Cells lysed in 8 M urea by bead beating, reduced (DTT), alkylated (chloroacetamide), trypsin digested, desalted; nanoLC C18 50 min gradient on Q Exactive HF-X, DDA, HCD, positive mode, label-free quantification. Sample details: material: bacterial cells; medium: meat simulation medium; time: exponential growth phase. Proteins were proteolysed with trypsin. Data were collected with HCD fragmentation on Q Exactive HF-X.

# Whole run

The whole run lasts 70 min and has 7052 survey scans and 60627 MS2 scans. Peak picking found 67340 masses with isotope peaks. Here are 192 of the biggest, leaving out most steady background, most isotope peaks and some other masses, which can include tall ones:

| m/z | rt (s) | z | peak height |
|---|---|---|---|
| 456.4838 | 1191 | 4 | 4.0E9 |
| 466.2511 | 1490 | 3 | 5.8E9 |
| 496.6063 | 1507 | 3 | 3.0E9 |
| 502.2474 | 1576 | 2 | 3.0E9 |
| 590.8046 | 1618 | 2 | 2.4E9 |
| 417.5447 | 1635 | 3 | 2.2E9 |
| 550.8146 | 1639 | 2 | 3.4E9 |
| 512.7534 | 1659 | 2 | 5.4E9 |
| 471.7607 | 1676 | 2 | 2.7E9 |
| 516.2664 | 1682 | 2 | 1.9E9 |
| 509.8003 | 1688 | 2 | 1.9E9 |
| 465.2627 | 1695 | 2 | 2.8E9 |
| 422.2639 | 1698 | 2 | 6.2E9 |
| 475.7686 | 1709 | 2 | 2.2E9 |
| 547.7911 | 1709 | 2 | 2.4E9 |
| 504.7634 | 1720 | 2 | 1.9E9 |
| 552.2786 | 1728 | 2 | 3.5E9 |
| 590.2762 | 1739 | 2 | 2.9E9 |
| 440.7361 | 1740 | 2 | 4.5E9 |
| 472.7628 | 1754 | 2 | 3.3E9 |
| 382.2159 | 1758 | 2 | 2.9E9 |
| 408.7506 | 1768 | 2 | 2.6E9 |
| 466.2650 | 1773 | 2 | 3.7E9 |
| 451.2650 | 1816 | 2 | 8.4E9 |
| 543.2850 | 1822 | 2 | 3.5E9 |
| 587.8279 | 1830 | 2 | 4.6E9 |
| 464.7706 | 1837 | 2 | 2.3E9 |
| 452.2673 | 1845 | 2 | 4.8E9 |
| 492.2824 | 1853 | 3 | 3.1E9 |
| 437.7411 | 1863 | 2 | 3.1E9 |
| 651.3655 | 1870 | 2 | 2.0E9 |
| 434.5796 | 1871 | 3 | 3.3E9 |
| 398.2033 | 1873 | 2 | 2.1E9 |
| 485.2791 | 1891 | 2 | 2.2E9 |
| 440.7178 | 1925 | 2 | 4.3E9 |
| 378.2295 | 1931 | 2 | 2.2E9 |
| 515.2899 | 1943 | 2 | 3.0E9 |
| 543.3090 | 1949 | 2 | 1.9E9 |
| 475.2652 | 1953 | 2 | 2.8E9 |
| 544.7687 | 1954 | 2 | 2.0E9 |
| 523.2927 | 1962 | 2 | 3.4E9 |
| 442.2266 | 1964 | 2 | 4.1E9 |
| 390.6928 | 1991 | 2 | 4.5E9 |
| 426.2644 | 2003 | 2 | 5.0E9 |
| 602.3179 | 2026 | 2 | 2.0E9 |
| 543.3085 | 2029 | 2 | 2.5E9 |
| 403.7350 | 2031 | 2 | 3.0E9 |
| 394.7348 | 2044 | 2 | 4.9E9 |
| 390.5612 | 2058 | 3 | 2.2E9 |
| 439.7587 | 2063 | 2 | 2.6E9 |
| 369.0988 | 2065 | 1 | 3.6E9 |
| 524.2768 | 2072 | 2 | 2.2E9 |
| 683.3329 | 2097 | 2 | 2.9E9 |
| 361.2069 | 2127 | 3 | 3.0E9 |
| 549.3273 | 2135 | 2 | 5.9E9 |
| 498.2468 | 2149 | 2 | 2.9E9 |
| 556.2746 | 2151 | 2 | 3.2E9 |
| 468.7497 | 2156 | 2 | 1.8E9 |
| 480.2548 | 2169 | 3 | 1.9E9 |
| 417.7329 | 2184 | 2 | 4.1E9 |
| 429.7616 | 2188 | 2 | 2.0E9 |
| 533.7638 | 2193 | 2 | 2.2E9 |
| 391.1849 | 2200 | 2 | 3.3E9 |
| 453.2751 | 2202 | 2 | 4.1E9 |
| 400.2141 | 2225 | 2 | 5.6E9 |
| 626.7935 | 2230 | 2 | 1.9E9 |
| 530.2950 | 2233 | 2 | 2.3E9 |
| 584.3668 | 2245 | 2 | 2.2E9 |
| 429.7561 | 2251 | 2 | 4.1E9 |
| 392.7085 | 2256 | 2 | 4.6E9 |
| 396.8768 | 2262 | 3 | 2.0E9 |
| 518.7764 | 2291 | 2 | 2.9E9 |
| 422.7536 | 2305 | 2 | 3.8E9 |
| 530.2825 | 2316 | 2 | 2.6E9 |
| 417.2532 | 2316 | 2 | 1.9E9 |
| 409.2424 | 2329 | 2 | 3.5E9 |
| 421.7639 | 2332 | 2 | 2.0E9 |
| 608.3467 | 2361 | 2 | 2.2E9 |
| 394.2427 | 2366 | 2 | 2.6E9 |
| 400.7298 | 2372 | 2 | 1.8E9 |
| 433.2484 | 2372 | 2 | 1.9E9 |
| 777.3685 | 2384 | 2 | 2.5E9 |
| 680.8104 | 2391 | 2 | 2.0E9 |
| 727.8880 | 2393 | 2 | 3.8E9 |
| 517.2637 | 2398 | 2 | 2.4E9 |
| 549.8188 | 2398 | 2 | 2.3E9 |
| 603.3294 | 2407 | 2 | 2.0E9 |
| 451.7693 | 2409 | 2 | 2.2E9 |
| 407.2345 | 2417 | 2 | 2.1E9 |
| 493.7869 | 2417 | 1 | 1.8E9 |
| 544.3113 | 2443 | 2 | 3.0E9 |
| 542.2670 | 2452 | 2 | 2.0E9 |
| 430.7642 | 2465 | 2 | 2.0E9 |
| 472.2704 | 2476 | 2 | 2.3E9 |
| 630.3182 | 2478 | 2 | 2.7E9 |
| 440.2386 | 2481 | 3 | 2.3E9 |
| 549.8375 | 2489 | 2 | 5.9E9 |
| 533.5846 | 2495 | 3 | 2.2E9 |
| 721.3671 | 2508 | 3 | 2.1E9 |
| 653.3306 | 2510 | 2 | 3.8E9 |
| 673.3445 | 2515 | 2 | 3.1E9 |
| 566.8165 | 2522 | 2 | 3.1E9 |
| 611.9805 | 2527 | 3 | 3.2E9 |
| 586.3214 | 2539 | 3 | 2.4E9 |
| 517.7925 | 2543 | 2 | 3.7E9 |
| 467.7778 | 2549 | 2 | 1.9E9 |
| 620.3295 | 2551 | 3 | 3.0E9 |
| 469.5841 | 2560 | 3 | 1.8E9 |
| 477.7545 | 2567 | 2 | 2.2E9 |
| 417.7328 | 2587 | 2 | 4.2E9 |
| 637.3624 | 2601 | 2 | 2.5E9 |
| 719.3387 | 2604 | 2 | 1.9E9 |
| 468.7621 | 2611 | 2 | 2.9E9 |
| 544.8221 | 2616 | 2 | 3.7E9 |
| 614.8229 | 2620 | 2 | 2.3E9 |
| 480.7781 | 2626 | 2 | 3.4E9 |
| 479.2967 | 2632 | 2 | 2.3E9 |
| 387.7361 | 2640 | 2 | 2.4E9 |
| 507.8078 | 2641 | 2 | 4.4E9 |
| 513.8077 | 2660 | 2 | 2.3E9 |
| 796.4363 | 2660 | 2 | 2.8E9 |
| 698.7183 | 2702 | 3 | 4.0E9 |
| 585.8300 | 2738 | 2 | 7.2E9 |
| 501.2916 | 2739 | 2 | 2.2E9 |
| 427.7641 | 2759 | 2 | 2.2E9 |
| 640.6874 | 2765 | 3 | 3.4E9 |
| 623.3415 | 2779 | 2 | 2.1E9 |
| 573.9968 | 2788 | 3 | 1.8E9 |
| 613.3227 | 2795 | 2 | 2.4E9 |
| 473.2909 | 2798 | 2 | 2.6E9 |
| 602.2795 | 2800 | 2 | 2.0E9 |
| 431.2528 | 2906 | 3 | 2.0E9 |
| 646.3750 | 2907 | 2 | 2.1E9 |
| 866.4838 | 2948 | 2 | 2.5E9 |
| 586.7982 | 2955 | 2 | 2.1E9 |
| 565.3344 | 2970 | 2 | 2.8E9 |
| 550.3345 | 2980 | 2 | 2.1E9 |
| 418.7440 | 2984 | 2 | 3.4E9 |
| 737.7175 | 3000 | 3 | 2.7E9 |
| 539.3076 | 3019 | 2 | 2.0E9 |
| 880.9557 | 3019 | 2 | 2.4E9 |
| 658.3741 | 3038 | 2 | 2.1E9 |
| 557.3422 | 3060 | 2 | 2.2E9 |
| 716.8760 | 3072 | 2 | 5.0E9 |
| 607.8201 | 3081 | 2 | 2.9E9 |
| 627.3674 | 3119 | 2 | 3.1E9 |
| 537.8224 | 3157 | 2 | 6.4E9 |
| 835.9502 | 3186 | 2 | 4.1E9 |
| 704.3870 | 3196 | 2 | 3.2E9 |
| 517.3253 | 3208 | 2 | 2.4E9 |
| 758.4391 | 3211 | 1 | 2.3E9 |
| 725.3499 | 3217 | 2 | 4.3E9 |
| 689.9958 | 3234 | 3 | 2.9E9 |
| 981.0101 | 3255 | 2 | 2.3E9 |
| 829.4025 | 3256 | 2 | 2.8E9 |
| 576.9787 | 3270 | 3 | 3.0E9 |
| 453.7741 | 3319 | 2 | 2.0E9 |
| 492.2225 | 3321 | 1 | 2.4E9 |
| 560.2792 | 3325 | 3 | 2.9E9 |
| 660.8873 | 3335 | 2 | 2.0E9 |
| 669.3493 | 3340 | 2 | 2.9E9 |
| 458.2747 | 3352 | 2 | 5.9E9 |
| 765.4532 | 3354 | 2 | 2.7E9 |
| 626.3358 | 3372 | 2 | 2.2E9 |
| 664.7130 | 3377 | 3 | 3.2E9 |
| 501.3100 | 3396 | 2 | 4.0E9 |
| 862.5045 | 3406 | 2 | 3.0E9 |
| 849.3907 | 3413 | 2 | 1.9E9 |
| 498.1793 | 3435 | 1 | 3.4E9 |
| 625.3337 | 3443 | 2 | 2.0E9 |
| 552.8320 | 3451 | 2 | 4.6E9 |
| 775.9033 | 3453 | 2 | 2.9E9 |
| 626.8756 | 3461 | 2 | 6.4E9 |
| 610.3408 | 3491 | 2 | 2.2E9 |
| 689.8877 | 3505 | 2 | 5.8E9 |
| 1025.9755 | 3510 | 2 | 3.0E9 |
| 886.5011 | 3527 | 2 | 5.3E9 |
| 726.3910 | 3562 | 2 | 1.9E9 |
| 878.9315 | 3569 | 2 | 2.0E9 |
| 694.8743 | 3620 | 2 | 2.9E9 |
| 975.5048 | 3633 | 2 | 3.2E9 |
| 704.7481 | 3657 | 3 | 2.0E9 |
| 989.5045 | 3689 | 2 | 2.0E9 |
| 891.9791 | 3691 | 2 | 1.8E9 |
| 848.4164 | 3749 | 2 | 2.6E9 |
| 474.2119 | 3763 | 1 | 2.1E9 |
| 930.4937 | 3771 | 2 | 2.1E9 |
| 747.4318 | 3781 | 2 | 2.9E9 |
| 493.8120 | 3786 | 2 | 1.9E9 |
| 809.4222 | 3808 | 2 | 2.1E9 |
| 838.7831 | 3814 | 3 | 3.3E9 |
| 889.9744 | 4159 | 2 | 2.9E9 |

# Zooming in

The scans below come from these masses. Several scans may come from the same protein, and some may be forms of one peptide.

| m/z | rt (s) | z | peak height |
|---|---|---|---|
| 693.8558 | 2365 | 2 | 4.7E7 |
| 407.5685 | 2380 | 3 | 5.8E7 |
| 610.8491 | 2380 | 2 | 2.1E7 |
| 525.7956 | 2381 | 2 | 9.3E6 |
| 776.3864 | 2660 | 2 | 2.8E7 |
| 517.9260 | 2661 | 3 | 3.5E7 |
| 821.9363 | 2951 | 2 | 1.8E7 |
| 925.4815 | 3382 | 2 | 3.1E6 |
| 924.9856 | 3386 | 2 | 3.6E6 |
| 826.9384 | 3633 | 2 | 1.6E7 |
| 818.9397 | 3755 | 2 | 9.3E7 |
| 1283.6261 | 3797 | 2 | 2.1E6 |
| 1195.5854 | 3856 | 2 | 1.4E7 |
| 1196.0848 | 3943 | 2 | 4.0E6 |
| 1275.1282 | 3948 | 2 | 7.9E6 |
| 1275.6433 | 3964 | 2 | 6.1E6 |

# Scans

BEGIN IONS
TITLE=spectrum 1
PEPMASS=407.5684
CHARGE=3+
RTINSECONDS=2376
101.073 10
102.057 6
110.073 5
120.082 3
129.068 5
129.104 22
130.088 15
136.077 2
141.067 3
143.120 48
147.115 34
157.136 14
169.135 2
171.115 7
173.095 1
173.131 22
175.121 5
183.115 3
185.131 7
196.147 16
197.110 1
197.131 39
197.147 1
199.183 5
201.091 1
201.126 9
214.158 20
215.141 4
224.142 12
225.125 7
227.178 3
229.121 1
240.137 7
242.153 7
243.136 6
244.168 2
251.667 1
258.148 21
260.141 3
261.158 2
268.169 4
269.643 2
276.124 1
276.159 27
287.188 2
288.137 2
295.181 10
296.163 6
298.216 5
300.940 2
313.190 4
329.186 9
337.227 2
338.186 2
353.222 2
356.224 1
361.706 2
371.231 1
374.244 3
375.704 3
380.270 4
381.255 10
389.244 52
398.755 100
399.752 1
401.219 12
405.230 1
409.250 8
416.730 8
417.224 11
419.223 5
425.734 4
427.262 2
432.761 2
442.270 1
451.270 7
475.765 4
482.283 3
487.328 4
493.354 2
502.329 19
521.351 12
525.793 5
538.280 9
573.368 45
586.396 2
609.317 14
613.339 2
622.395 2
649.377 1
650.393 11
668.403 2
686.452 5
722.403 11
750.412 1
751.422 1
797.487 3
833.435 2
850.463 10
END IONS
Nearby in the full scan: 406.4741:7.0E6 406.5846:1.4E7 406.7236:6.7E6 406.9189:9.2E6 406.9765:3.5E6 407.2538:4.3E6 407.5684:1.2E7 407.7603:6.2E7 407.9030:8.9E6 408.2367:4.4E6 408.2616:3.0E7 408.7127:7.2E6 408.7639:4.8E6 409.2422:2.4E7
Interpreted peaks: Q immonium (101.073), E immonium (102.057), H immonium (110.073), a2 (143.120), b2 (171.115), y1 (175.121), b3-H2O (240.137), b3 (258.148), y4^2 (269.643), internal-QIA (313.190), internal-SIQ (329.186), b4-H2O (353.222), y6^2 (361.706), b4 (371.231), y3 (401.219), y7-H2O^2 (416.730), y7-NH3^2 (417.224), y7^2 (425.734), internal-ISIQ (442.270), y8^2 (482.283), y9^2 (525.793), y4 (538.280), y5 (609.317), y6 (722.403), y7-NH3 (833.435), y7 (850.463)
Match: GISIQIAHPER
Reliability: 99%
Other possibilities: none close
Protein: Tyrosine-protein phosphatase (KIJ12_08770, A0A9Q3SWT8)

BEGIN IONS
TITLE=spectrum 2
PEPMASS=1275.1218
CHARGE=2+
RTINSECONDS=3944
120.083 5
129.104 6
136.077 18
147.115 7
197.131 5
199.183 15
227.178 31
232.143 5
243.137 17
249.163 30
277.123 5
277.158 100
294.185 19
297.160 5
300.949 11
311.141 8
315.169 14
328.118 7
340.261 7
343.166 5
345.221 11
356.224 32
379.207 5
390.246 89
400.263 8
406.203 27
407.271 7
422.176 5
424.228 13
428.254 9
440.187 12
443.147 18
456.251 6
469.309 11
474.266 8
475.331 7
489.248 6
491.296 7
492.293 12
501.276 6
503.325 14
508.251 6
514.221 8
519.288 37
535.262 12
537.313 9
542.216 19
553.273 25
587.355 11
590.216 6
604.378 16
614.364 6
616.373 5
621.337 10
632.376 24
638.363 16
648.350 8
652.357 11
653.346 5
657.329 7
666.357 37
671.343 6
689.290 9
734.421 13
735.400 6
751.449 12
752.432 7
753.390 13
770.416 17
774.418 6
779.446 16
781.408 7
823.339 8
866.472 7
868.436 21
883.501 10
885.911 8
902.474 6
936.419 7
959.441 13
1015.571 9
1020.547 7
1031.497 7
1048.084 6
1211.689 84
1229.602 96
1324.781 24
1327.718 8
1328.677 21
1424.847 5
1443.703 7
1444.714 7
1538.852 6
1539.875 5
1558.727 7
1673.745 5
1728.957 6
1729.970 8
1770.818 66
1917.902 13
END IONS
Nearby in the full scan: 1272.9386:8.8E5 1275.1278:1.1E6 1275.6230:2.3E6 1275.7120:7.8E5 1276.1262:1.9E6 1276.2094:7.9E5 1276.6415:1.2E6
Interpreted peaks: F immonium (120.083), y1-H2O (129.104), Y immonium (136.077), y1 (147.115), a2 (249.163), b2 (277.158), y2 (294.185), internal-PDD (328.118), internal-LLL (340.261), internal-LLE (356.224), b3 (390.246), y3 (407.271), internal-PDDD (443.147), internal-LLLE (469.309), a4 (475.331), b4 (503.325), internal-PDDDV (542.216), a5 (604.378), b5-H2O (614.364), b5 (632.376), y5 (652.357), a6 (751.449), b6 (779.446), y6 (781.408), y7 (868.436), y15^2 (885.911), y16^2 (959.441), y8 (1031.497), y10 (1229.602), y11 (1328.677), y12 (1443.703), y12+i (1444.714), y13 (1558.727), y14 (1673.745), y15 (1770.818), y16 (1917.902)
Match: YLLLEFPDDDVPTYSENMIFK
Reliability: 90%
Other possibilities: none close
Protein: Tyrosine-protein phosphatase (KIJ12_08770, A0A9Q3SWT8)

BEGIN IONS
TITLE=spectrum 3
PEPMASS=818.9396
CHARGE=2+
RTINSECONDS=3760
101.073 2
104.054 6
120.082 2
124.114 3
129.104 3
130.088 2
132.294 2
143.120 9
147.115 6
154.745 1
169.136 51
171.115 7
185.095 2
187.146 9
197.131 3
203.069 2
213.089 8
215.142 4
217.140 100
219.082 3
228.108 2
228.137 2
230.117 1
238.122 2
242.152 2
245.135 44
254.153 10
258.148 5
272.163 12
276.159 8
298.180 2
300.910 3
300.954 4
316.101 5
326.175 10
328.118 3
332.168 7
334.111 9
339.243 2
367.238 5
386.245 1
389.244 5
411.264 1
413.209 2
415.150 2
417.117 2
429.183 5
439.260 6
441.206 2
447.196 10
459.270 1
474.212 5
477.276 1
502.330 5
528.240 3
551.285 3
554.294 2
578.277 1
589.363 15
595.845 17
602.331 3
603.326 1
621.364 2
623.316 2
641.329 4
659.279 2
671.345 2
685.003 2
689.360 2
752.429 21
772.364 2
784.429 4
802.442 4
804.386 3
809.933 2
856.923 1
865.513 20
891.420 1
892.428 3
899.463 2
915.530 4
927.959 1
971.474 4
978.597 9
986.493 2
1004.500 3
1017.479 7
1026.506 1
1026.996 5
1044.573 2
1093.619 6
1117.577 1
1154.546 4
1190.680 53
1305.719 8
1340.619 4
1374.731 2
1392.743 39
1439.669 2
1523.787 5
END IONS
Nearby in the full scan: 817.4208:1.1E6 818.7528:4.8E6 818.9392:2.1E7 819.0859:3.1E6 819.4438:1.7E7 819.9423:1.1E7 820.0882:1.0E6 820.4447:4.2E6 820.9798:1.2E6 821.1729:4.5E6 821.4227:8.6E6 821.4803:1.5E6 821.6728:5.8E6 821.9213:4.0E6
Interpreted peaks: M immonium (104.054), y1-H2O (129.104), y1-NH3 (130.088), y1 (147.115), internal-DP-CO (185.095), internal-SD (203.069), internal-DP (213.089), a2 (217.140), internal-MS (219.082), b2 (245.135), y2-H2O (258.148), y2 (276.159), internal-MSD-H2O (316.101), internal-PDI (326.175), internal-DPD (328.118), b3 (332.168), internal-MSD (334.111), y3 (389.244), internal-SDPD (415.150), b4-H2O (429.183), internal-PDIL (439.260), internal-DPDI (441.206), b4 (447.196), internal-ILYS (477.276), y4 (502.330), y5 (589.363), y10^2 (595.845), b6 (659.279), internal-PDILYS (689.360), y6 (752.429), b7 (772.364), prec-H2O^2 (809.933), y7 (865.513), y8 (978.597), y9 (1093.619), y10 (1190.680), y11 (1305.719), y12-H2O (1374.731), y12 (1392.743), y13 (1523.787)
Match: IMSDPDILYSLIEK
Reliability: 99%
Other possibilities: none close
Protein: Tyrosine-protein phosphatase (KIJ12_08770, A0A9Q3SWT8)

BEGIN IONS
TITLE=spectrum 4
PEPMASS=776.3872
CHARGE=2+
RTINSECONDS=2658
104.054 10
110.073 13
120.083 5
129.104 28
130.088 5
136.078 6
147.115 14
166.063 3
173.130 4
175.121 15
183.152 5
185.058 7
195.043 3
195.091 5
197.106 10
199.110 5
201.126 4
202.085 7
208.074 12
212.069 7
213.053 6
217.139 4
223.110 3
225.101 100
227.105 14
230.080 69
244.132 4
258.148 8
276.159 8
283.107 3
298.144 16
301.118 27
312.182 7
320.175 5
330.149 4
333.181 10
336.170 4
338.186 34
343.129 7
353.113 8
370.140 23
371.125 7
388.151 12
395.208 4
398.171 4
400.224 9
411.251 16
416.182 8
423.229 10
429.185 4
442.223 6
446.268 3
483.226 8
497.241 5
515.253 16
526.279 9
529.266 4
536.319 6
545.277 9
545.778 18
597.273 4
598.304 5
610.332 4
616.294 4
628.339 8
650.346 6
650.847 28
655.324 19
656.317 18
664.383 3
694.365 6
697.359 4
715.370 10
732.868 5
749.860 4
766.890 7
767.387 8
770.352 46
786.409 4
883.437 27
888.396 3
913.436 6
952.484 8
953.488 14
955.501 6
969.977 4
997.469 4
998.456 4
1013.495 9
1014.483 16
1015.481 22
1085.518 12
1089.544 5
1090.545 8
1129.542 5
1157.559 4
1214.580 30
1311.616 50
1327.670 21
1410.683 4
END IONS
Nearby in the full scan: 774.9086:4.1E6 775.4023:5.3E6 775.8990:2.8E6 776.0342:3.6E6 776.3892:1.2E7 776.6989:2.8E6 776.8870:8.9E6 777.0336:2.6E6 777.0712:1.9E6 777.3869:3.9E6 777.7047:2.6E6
Interpreted peaks: H immonium (110.073), F immonium (120.083), y1-H2O (129.104), y1-NH3 (130.088), Y immonium (136.078), y1 (147.115), a2 (197.106), b2 (225.101), y2-H2O (258.148), y2 (276.159), b3-H2O (320.175), b3 (338.186), b4 (395.208), y3 (423.229), y4 (536.319), b6 (597.273), y12^2 (732.868), b8 (888.396), y7 (955.501), b10 (1129.542), y9 (1157.559), y10 (1214.580), y11 (1327.670)
Match: SHLGSDYQQLFEK
Reliability: 99%
Other possibilities: none close
Protein: Tyrosine-protein phosphatase (KIJ12_08770, A0A9Q3SWT8)

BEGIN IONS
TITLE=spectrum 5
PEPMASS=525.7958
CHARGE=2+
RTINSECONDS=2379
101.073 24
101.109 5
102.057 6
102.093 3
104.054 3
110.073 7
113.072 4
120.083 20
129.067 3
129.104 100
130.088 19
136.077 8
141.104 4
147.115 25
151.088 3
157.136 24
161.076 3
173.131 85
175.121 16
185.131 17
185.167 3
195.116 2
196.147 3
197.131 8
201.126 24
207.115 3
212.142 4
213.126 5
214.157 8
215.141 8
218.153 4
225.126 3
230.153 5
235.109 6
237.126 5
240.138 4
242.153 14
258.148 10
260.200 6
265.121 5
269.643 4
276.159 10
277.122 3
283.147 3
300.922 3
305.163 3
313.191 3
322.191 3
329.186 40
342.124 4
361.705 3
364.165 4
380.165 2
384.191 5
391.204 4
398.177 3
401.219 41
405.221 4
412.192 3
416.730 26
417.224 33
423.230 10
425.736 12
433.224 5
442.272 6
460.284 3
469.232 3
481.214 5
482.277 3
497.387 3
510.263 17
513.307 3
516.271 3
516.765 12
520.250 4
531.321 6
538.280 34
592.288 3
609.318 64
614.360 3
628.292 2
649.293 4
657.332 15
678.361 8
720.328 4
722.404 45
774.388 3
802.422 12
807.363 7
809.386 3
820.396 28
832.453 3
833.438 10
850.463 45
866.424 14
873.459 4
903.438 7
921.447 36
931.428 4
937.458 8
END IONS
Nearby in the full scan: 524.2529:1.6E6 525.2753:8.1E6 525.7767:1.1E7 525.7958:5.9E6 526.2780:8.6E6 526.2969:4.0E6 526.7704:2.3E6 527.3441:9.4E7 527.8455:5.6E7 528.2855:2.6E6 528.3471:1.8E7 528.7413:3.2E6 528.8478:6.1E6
Relative to scan 1, this peptide measures about 170.11 Da lighter. The two peak together, so the shorter may have broken off the longer in the ion source. Shared peaks include that scan's y4, y4^2, y5, y6, y6^2, y7, y7^2 and y8^2. Moved by the same mass: that scan's b4 to 201.126 (b2 here).
Interpreted peaks: Q immonium (101.073), E immonium (102.057), H immonium (110.073), internal-IA-CO (157.136), a2 (173.131), y1 (175.121), internal-IA (185.131), b2 (201.126), internal-IQ-CO (214.157), internal-IQ (242.153), y4^2 (269.643), y5^2 (305.163), internal-QIA (313.191), internal-IAH (322.191), b3 (329.186), y6^2 (361.705), internal-HPE (364.165), y3-NH3 (384.191), y3 (401.219), y7-H2O^2 (416.730), y7-NH3^2 (417.224), y7^2 (425.736), b4 (442.272), y8^2 (482.277), b5 (513.307), y4 (538.280), y5-NH3 (592.288), y5 (609.318), y6 (722.404), y7-H2O (832.453), y7-NH3 (833.438), y7 (850.463)
Match: SIQIAHPER
Reliability: 99%
Other possibilities: none close
Protein: Tyrosine-protein phosphatase (KIJ12_08770, A0A9Q3SWT8)

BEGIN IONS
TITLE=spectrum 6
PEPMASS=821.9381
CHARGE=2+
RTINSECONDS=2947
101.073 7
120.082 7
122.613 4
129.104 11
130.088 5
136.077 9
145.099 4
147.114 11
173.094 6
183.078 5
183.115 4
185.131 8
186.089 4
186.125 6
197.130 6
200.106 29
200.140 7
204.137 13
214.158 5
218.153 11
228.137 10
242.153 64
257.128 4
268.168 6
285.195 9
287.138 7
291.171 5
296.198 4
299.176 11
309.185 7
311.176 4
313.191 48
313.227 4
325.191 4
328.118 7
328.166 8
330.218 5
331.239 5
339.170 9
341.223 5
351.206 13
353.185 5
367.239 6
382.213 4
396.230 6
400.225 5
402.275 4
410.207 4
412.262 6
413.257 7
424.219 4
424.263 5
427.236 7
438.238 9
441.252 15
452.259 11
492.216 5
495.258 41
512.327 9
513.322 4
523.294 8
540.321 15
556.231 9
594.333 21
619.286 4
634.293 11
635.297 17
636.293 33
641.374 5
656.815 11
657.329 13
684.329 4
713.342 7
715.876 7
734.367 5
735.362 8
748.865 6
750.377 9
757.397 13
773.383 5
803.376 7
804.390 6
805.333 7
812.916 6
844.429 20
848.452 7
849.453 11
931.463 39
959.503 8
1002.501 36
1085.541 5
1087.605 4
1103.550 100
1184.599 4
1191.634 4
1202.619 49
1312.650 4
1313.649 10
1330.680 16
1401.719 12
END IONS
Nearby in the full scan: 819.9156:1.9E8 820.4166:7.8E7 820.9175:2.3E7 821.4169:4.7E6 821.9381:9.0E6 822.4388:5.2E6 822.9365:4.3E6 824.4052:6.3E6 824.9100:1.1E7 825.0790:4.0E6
Interpreted peaks: a2 (101.073), F immonium (120.082), y1-H2O (129.104), y1-NH3 (130.088), Y immonium (136.077), internal-TA-CO (145.099), y1 (147.114), internal-TA (173.094), internal-AI (185.131), y2-H2O (186.125), internal-AQ (200.106), internal-QV-CO (200.140), y2 (204.137), a3 (214.158), internal-QV (228.137), b3 (242.153), a4 (285.195), internal-AQV (299.176), b4 (313.191), y3 (351.206), internal-AQVT (400.225), internal-IAQV (412.262), a5 (413.257), y4 (438.238), b5 (441.252), y5 (495.258), a6 (512.327), b6-NH3 (523.294), b6 (540.321), y6 (594.333), b7 (641.374), y13-NH3^2 (657.329), y7 (757.397), y8 (844.429), y9 (931.463), y10 (1002.501), y11-H2O (1085.541), y11 (1103.550), y12-H2O (1184.599), y12 (1202.619), y13-NH3 (1313.649), y13 (1330.680), y14 (1401.719)
Match: GAIAQVTASSYVGSFGK
Reliability: 99%
Other possibilities: none close
Protein: Tyrosine-protein phosphatase (KIJ12_08770, A0A9Q3SWT8)

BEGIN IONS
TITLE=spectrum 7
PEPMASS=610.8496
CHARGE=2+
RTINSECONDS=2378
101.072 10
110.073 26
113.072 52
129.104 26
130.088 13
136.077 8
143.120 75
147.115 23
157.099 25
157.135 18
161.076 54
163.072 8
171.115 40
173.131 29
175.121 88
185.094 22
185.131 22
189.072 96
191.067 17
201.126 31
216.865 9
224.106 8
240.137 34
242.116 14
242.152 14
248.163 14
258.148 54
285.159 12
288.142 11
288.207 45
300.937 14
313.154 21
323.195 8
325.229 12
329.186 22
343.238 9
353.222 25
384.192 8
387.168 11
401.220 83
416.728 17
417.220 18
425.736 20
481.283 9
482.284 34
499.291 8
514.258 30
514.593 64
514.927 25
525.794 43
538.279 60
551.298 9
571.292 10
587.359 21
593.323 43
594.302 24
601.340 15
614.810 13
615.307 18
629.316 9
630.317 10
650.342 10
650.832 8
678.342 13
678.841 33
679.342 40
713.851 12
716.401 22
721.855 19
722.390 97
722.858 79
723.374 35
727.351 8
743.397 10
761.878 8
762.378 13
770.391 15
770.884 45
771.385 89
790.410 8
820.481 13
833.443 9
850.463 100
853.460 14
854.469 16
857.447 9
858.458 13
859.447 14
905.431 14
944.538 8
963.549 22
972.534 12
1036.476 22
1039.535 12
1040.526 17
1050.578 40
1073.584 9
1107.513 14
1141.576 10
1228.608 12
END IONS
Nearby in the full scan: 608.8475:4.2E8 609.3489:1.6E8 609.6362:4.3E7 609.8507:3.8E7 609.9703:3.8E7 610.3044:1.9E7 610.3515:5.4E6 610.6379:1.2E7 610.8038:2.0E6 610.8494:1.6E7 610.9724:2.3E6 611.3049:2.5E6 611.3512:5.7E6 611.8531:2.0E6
Same neutral mass as scan 1, in a different charge state and at about the same time. The peaks in common include scan 1's b3, y1, y3, y4, y7, y7^2, y8^2 and y9^2.
Interpreted peaks: Q immonium (101.072), H immonium (110.073), a2 (143.120), b2 (171.115), y1 (175.121), b3-H2O (240.137), b3 (258.148), internal-SIQ (329.186), b4-H2O (353.222), y3-NH3 (384.192), y3 (401.220), y7-H2O^2 (416.728), y7-NH3^2 (417.220), y7^2 (425.736), b5-H2O (481.283), y8^2 (482.284), b5 (499.291), y9^2 (525.794), y4 (538.279), b8 (820.481), y7-NH3 (833.443), y7 (850.463), y8 (963.549), y9 (1050.578)
Match: GISIQIAHPER
Reliability: 99%
Other possibilities: none close
Protein: Tyrosine-protein phosphatase (KIJ12_08770, A0A9Q3SWT8)
Probably co-isolated: GMVPSGASTGEHEAVELR [z=3] - b2 (189.072), b3 (288.142), y2 (288.207), y5 (587.359), y6 (716.401), y7 (853.460), y9 (1039.535)

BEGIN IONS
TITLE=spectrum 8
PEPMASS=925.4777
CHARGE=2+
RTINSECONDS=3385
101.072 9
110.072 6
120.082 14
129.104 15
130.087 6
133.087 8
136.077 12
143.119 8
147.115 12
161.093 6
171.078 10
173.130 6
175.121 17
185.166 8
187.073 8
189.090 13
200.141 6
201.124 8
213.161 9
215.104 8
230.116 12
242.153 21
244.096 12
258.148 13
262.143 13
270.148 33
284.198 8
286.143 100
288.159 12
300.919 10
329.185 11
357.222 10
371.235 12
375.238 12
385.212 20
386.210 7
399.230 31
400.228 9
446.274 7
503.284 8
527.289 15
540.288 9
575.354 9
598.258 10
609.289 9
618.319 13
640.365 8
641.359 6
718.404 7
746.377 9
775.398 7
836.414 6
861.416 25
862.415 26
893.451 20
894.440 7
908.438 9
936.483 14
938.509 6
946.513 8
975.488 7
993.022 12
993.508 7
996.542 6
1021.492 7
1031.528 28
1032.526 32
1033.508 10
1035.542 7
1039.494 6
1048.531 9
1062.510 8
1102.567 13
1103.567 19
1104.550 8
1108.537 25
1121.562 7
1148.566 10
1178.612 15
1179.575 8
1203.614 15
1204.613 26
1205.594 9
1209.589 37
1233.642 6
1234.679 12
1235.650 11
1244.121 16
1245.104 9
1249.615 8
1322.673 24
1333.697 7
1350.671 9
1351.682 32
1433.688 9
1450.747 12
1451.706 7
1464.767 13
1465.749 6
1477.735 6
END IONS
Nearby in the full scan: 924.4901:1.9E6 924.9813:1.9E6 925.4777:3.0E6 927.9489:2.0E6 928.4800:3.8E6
Interpreted peaks: Q immonium (101.072), F immonium (120.082), y1-H2O (129.104), y1-NH3 (130.087), y1 (147.115), b2 (187.073), a3 (258.148), y2 (262.143), b3 (286.143), y3-H2O (357.222), a4 (371.235), b4 (399.230), y4 (503.284), b5 (527.289), y5 (618.319), b6 (640.365), y6 (746.377), y7 (893.451), b9-H2O (938.509), y8 (1021.492), b10 (1103.567), y9 (1108.537), y10 (1209.589), y11 (1322.673), y12-NH3 (1433.688), y12 (1450.747)
Match: ADVIQLTSQFQDQLDK at M+1
Reliability: 90%
Other possibilities: none close
Protein: Tyrosine-protein phosphatase (KIJ12_08770, A0A9Q3SWT8)

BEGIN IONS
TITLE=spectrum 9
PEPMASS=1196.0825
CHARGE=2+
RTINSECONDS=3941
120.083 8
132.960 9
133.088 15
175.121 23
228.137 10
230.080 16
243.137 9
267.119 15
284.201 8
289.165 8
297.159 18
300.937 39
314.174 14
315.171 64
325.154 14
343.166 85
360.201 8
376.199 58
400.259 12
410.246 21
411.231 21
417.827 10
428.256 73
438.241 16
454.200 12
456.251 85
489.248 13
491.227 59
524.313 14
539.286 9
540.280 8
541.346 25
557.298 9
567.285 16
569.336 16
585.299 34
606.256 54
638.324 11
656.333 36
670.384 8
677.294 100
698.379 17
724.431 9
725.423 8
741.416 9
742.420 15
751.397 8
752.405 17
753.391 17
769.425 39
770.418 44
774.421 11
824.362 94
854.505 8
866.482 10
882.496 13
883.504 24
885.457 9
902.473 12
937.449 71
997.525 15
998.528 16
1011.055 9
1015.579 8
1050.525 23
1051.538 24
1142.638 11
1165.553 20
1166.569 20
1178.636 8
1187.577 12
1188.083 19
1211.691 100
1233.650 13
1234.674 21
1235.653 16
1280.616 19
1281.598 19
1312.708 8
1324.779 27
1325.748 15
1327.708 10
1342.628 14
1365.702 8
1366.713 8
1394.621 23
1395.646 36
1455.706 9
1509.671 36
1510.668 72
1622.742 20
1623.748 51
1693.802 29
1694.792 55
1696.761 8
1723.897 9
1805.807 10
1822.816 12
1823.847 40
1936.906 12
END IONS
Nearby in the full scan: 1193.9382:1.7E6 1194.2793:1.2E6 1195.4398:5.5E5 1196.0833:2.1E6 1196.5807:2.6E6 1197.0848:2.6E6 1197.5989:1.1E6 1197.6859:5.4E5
Interpreted peaks: F immonium (120.083), y1 (175.121), internal-GGL (228.137), internal-N[Deamidated]GG (230.080), internal-GLL (284.201), y2 (289.165), internal-LEA (314.174), a4 (315.171), b4-H2O (325.154), b4 (343.166), y3 (376.199), a5 (428.256), b5-H2O (438.241), b5 (456.251), y4 (491.227), b6 (569.336), y5 (606.256), a7 (670.384), y6 (677.294), b7 (698.379), b8-H2O (751.397), b8 (769.425), y7 (824.362), a9 (854.505), b9 (882.496), y8 (937.449), b10 (997.525), b10+i (998.528), y9 (1050.525), y10 (1165.553), prec-NH3^2 (1187.577), prec-NH3^2+i (1188.083), y12 (1394.621), y13 (1509.671), y14 (1622.742), y15 (1693.802), y15+i (1694.792), y16-NH3 (1805.807), y16 (1822.816)
Match: IN[Deamidated]GGLLEALDNDDILFADDSNR
Reliability: 65%
Other possibilities: IN[Deamidated]GGLIEALDNDDILFADDSNR, probability 30%
Leucine and isoleucine cannot be told apart here.
Protein: Tyrosine-protein phosphatase (KIJ12_08770, A0A9Q3SWT8)

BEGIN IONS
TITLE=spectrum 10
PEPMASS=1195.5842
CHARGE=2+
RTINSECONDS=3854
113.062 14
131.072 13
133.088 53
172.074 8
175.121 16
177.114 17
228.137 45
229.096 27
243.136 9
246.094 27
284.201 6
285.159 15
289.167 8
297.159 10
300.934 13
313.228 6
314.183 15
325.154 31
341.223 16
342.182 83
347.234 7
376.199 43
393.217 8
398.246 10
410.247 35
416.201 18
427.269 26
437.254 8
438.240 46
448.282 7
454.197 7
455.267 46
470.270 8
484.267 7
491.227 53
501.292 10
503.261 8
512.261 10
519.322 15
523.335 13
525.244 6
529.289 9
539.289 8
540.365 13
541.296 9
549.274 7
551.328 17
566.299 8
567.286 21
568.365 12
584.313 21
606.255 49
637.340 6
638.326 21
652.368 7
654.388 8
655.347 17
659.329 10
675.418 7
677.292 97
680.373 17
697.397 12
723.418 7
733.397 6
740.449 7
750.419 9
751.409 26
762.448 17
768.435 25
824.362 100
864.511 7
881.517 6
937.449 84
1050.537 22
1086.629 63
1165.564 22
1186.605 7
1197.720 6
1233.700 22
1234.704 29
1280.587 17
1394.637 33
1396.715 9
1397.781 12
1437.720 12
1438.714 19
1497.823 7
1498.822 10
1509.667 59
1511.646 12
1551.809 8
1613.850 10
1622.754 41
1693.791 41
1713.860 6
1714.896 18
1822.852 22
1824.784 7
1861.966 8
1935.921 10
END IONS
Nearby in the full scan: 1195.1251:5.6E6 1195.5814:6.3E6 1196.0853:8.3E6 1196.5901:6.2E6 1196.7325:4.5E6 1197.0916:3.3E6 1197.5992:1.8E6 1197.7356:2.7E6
Interpreted peaks: internal-NG (172.074), y1 (175.121), b2 (228.137), internal-NGG (229.096), internal-LE (243.136), internal-GLL (284.201), b3 (285.159), y2 (289.167), b4-NH3 (325.154), internal-GGLL (341.223), b4 (342.182), y3 (376.199), a5 (427.269), b5-H2O (437.254), b5-NH3 (438.240), b5 (455.267), y4 (491.227), b6-NH3 (551.328), y5 (606.255), y6 (677.292), b7-NH3 (680.373), b7 (697.397), b8-H2O (750.419), b8-NH3 (751.409), b8 (768.435), y7 (824.362), b9 (881.517), y8 (937.449), y9 (1050.537), y10 (1165.564), y11 (1280.587), y12 (1394.637), y13 (1509.667), y14 (1622.754), y15 (1693.791), y17 (1935.921)
Match: INGGLLEALDNDDILFADDSNR
Reliability: 60%
Other possibilities: INGGLIEALDNDDILFADDSNR, probability 30%
Leucine and isoleucine cannot be told apart here.
Protein: Tyrosine-protein phosphatase (KIJ12_08770, A0A9Q3SWT8)

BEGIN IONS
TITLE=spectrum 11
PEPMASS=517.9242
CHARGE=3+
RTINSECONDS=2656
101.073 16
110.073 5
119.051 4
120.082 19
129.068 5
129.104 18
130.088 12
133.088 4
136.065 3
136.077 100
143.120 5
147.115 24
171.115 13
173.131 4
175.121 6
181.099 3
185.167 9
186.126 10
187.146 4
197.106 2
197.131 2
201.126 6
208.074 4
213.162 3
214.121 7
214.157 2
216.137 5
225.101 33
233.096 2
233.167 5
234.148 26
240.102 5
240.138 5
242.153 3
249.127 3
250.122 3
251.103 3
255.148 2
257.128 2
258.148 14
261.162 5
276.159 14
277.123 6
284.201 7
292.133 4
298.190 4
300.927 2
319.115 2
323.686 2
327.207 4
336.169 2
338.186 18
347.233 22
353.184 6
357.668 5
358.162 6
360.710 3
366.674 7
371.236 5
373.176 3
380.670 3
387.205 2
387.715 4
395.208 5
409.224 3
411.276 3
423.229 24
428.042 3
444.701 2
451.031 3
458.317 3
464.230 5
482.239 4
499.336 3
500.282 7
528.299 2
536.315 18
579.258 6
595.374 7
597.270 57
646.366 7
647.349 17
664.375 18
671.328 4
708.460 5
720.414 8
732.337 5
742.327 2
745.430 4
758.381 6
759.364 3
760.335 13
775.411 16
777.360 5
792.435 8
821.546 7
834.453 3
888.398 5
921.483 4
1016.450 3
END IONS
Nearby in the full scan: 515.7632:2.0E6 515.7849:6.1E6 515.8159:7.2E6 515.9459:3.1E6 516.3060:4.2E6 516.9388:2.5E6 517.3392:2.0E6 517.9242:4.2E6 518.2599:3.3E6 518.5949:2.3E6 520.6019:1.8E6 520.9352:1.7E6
Same neutral mass as scan 4, at another charge and at about the same time. Recurring here: scan 4's b3, b4, b6, b8, y1, y2, y3 and y4.
Interpreted peaks: Q immonium (101.073), H immonium (110.073), F immonium (120.082), y1-H2O (129.104), y1-NH3 (130.088), Y immonium (136.077), internal-LG-CO (143.120), y1 (147.115), internal-LG (171.115), a2 (197.106), internal-QL-CO (214.157), b2 (225.101), internal-LF-CO (233.167), internal-QL (242.153), internal-FE-CO (249.127), internal-QQ (257.128), y2-H2O (258.148), internal-LF (261.162), y2 (276.159), internal-FE (277.123), internal-YQ (292.133), y5-H2O^2 (323.686), b3 (338.186), internal-LGSD (373.176), b7^2 (380.670), y6-H2O^2 (387.715), b4 (395.208), y3 (423.229), b8^2 (444.701), b5-H2O (464.230), b5 (482.239), y4 (536.315), b6-H2O (579.258), b6 (597.270), y5-H2O (646.366), y5-NH3 (647.349), y5 (664.375), a7 (732.337), b7-H2O (742.327), b7 (760.335), y6-NH3 (775.411), y6 (792.435), b8 (888.398), b9 (1016.450)
Match: SHLGSDYQQLFEK
Reliability: 99%
Other possibilities: none close
Protein: Tyrosine-protein phosphatase (KIJ12_08770, A0A9Q3SWT8)
Probably co-isolated: NVLIHGLIR [z=2] - y1 (175.121), b2 (214.121), b3 (327.207), y4 (458.317), y5 (595.374), y6 (708.460), y7 (821.546)

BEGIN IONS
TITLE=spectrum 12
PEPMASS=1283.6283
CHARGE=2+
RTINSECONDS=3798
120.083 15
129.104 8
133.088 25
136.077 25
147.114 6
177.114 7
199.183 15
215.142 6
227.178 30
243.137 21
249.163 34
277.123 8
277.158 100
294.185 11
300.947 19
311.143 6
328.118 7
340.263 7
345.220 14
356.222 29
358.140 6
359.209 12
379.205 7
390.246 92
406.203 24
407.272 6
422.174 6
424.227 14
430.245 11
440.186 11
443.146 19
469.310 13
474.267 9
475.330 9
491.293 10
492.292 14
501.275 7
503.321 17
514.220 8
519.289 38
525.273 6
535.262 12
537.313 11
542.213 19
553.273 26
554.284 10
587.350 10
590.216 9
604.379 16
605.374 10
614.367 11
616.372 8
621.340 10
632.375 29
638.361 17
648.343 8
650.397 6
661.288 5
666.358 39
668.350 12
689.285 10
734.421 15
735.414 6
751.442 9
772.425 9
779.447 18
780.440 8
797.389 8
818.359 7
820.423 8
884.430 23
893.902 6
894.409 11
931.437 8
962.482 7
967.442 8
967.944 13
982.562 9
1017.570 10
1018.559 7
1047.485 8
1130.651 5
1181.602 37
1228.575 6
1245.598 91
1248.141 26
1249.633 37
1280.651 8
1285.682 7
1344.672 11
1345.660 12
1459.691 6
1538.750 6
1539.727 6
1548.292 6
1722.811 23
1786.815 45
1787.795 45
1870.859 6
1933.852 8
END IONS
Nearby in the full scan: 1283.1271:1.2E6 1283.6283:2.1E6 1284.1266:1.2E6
Interpreted peaks: F immonium (120.083), y1-H2O (129.104), Y immonium (136.077), y1 (147.114), a2 (249.163), b2 (277.158), y2 (294.185), internal-PDD (328.118), internal-LLL (340.263), internal-LLE (356.222), b3 (390.246), y3 (407.272), internal-PDDD (443.146), internal-LLLE (469.310), a4 (475.330), b4 (503.321), internal-PDDDV (542.213), a5 (604.379), b5-H2O (614.367), b5 (632.375), y5 (668.350), a6 (751.442), b6 (779.447), y6 (797.389), y7 (884.430), y15^2 (893.902), y15^2+i (894.409), y16^2 (967.442), y16^2+i (967.944), y8 (1047.485), y10-CH4SO (1181.602), y10-NH3 (1228.575), y10 (1245.598), y11 (1344.672), y12 (1459.691), y15-CH4SO (1722.811), y15 (1786.815), y16 (1933.852)
Match: YLLLEFPDDDVPTYSENM[Oxidation]IFK at M+1
Reliability: 90%
Other possibilities: none close
Protein: Tyrosine-protein phosphatase (KIJ12_08770, A0A9Q3SWT8)

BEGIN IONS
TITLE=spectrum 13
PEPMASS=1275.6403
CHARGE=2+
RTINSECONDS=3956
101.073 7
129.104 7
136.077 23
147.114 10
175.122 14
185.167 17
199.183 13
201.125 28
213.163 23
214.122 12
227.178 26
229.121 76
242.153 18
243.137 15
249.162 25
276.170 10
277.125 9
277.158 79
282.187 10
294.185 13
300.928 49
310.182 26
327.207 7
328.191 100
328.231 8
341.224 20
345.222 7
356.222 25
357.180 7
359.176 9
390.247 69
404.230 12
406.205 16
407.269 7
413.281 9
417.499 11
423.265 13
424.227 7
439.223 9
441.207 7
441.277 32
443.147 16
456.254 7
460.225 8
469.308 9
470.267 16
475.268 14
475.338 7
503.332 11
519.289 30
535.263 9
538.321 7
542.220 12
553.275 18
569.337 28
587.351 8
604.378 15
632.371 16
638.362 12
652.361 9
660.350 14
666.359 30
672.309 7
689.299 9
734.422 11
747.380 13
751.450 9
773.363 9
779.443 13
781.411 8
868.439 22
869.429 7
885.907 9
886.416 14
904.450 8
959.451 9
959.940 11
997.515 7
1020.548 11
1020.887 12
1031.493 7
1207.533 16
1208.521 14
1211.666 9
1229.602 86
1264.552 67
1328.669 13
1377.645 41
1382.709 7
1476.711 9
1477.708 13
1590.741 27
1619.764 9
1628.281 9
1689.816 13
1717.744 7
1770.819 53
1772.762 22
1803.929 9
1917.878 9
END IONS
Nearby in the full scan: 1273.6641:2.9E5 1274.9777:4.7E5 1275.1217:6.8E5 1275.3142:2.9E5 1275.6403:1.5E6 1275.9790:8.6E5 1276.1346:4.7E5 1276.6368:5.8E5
Interpreted peaks: y1-H2O (129.104), Y immonium (136.077), y1 (147.114), a2 (249.162), b2 (277.158), y2 (294.185), internal-LLE (356.222), internal-NMI (359.176), b3 (390.247), y3 (407.269), internal-PDDD (443.147), internal-LLLE (469.308), b4 (503.332), internal-PDDDV (542.220), a5 (604.378), b5 (632.371), y5 (652.361), a6 (751.450), b6 (779.443), y6 (781.411), y7 (868.439), y15^2 (885.907), y15^2+i (886.416), y16^2 (959.451), y8 (1031.493), y10 (1229.602), y11 (1328.669), y15 (1770.819), y16 (1917.878)
Match: YLLLEFPDDDVPTYSENMIFK at M+1
Reliability: 90%
Other possibilities: none close
Protein: Tyrosine-protein phosphatase (KIJ12_08770, A0A9Q3SWT8)

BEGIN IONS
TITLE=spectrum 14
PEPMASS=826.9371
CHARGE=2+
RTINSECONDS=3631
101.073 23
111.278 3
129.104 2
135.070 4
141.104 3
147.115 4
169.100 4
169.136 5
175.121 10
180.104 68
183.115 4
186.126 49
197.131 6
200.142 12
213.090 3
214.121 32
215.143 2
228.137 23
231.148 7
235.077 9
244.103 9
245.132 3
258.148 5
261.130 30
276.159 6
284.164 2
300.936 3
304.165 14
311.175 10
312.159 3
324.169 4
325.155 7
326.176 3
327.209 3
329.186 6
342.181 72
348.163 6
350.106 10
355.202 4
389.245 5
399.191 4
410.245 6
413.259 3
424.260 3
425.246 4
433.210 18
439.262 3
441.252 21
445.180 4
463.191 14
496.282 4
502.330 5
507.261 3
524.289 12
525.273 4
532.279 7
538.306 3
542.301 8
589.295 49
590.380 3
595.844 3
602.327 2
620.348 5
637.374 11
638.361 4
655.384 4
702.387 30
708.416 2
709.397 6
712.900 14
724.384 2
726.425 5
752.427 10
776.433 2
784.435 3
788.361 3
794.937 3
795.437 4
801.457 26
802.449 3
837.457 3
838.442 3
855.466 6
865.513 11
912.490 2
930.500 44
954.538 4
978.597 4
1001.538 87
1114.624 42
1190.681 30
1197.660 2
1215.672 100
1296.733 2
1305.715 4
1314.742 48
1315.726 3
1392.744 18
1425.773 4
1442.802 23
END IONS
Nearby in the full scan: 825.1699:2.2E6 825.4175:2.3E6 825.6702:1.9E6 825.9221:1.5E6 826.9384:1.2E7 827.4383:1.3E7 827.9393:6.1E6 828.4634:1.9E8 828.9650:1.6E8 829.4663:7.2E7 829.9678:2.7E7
Relative to scan 3, this peptide measures about 15.99 Da heavier. The peaks in common include scan 3's y4, y6, y7, y8, y10, y10^2, y11 and y12. Moved by the same mass: scan 3's b2 to 261.130, b3 to 348.163, b4 to 463.191, b7 to 788.361.
Interpreted peaks: y1-H2O (129.104), y1 (147.115), b2-CH4SO (197.131), y2-H2O (258.148), b2 (261.130), y2 (276.159), b3-CH4SO (284.164), b3 (348.163), y3 (389.245), b4-CH4SO (399.191), y7-H2O^2 (424.260), b4-H2O (445.180), b4 (463.191), y4 (502.330), y10^2 (595.844), y6 (752.427), b7 (788.361), prec-CH4SO^2 (794.937), prec-CH4SO^2+i (795.437), y7 (865.513), y8 (978.597), y10 (1190.681), y11 (1305.715), y12 (1392.744)
Match: IM[Oxidation]SDPDILYSLIEK
Reliability: 90%
Other possibilities: none close
Protein: Tyrosine-protein phosphatase (KIJ12_08770, A0A9Q3SWT8)

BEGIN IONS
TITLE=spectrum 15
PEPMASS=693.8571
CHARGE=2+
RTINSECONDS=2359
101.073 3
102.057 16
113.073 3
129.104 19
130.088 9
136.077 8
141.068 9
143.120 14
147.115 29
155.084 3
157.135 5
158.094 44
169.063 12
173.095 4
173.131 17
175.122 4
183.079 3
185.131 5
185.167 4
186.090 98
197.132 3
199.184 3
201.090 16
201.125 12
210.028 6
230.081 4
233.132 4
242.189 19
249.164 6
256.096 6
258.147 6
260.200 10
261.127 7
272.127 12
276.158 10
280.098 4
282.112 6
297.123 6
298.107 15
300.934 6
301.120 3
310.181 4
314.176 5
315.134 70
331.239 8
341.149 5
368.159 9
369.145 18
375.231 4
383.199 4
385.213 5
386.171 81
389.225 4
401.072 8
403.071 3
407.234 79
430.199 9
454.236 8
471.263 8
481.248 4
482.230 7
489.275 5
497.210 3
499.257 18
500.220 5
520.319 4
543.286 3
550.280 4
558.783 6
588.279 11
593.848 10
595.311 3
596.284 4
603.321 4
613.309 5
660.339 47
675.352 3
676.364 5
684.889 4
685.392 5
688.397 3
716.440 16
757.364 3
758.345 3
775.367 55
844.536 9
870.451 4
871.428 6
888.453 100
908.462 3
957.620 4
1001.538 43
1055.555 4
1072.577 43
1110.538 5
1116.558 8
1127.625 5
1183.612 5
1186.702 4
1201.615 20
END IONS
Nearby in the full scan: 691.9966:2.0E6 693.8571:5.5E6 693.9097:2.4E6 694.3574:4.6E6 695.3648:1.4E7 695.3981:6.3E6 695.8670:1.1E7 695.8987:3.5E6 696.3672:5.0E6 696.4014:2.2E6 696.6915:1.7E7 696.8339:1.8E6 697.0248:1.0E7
Interpreted peaks: E immonium (102.057), y1-H2O (129.104), y1-NH3 (130.088), y1 (147.115), internal-AI-CO (157.135), a2 (158.094), b2-NH3 (169.063), internal-AE-CO (173.095), internal-AE-H2O (183.079), internal-AI (185.131), b2 (186.090), internal-AE (201.090), y2-H2O (258.147), internal-AEA (272.127), y2 (276.158), b3-H2O (297.123), b3-NH3 (298.107), internal-EAI (314.176), b3 (315.134), b4-H2O (368.159), b4-NH3 (369.145), y3 (375.231), internal-AEAI (385.213), b4 (386.171), y4-H2O (471.263), b5-H2O (481.248), b5-NH3 (482.230), y4 (489.275), b5 (499.257), b6-NH3 (595.311), y5 (603.321), y6 (660.339), y7-H2O (757.364), y7-NH3 (758.345), y7 (775.367), y8-NH3 (871.428), y8 (888.453), y9 (1001.538), y10-NH3 (1055.555), y10 (1072.577), y11-H2O (1183.612), y11 (1201.615)
Match: NAEAILDGNNVEK
Reliability: 65%
Other possibilities: NAEAIIDGNNVEK, probability 35%
Leucine and isoleucine cannot be told apart here.
Protein: Tyrosine-protein phosphatase (KIJ12_08770, A0A9Q3SWT8)

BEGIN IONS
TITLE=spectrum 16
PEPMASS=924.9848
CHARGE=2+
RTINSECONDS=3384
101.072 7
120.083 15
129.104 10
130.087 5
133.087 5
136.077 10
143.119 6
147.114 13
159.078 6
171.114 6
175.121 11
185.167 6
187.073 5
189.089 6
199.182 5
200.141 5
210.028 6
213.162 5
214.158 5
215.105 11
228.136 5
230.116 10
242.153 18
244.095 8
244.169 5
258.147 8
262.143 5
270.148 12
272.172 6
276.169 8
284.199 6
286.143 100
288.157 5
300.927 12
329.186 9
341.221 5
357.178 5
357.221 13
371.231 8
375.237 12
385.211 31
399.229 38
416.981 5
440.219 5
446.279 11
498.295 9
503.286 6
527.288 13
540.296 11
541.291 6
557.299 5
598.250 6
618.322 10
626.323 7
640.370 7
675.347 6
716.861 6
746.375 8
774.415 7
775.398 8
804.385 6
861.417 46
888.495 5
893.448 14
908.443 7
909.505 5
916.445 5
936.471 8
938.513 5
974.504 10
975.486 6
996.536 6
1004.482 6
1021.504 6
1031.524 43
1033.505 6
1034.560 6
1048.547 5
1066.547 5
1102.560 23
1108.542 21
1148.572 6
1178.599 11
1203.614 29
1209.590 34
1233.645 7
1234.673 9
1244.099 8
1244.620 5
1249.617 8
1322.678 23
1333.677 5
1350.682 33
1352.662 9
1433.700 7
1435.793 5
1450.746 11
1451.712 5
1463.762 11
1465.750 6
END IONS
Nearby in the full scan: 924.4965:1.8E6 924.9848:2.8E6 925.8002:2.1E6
Interpreted peaks: Q immonium (101.072), F immonium (120.083), y1-H2O (129.104), y1-NH3 (130.087), y1 (147.114), a2 (159.078), b2 (187.073), a3 (258.147), y2 (262.143), b3 (286.143), internal-VIQ (341.221), internal-DQL (357.178), y3-H2O (357.221), a4 (371.231), b4 (399.229), y4 (503.286), b5 (527.288), y5 (618.322), b6 (640.370), y12-H2O^2 (716.861), y6 (746.375), y7 (893.448), b9-H2O (938.513), y8-NH3 (1004.482), y8 (1021.504), y9 (1108.542), y10 (1209.590), y11 (1322.678), y12-NH3 (1433.700), y12 (1450.746)
Match: ADVIQLTSQFQDQLDK
Reliability: 99%
Other possibilities: none close
Protein: Tyrosine-protein phosphatase (KIJ12_08770, A0A9Q3SWT8)
Probably co-isolated: VDAVIFTAGIGENDAVTR [z=2] - y1 (175.121), b2 (215.105), y2 (276.169), y3 (375.237), b4 (385.211), y4 (446.279), b5 (498.295), y6 (675.347), y8 (861.417), y9 (974.504), y10 (1031.524), y11 (1102.560), y12 (1203.614), y13 (1350.682), y14 (1463.762)

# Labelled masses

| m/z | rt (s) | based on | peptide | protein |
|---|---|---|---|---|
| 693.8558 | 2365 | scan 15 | NAEAILDGNNVEK (I or L uncertain) | Tyrosine-protein phosphatase (A0A9Q3SWT8) |
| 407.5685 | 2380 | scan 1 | GISIQIAHPER | Tyrosine-protein phosphatase (A0A9Q3SWT8) |
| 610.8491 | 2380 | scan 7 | GISIQIAHPER | Tyrosine-protein phosphatase (A0A9Q3SWT8) |
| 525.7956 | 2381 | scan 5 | SIQIAHPER | Tyrosine-protein phosphatase (A0A9Q3SWT8) |
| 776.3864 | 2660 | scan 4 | SHLGSDYQQLFEK | Tyrosine-protein phosphatase (A0A9Q3SWT8) |
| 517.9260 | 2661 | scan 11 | SHLGSDYQQLFEK | Tyrosine-protein phosphatase (A0A9Q3SWT8) |
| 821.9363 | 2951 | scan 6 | GAIAQVTASSYVGSFGK | Tyrosine-protein phosphatase (A0A9Q3SWT8) |
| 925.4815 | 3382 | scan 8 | ADVIQLTSQFQDQLDK at M+1 | Tyrosine-protein phosphatase (A0A9Q3SWT8) |
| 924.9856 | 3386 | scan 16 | ADVIQLTSQFQDQLDK | Tyrosine-protein phosphatase (A0A9Q3SWT8) |
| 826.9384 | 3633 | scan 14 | IM[Oxidation]SDPDILYSLIEK | Tyrosine-protein phosphatase (A0A9Q3SWT8) |
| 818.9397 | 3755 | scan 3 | IMSDPDILYSLIEK | Tyrosine-protein phosphatase (A0A9Q3SWT8) |
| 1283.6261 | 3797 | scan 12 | YLLLEFPDDDVPTYSENM[Oxidation]IFK at M+1 | Tyrosine-protein phosphatase (A0A9Q3SWT8) |
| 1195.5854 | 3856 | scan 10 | INGGLLEALDNDDILFADDSNR (I or L uncertain) | Tyrosine-protein phosphatase (A0A9Q3SWT8) |
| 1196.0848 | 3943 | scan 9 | IN[Deamidated]GGLLEALDNDDILFADDSNR (I or L uncertain) | Tyrosine-protein phosphatase (A0A9Q3SWT8) |
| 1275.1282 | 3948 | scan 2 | YLLLEFPDDDVPTYSENMIFK | Tyrosine-protein phosphatase (A0A9Q3SWT8) |
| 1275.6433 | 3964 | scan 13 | YLLLEFPDDDVPTYSENMIFK at M+1 | Tyrosine-protein phosphatase (A0A9Q3SWT8) |

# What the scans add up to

- Scans 1, 2, 3, 4, 5, 6, 7, 8, 9, 10, 11, 12, 13, 14, 15 and 16: 9 peptides of Tyrosine-protein phosphatase (KIJ12_08770, A0A9Q3SWT8). These scans cover residues 53-68, 83-125, 130-140, 144-174 and 215-240 of its 255 residues.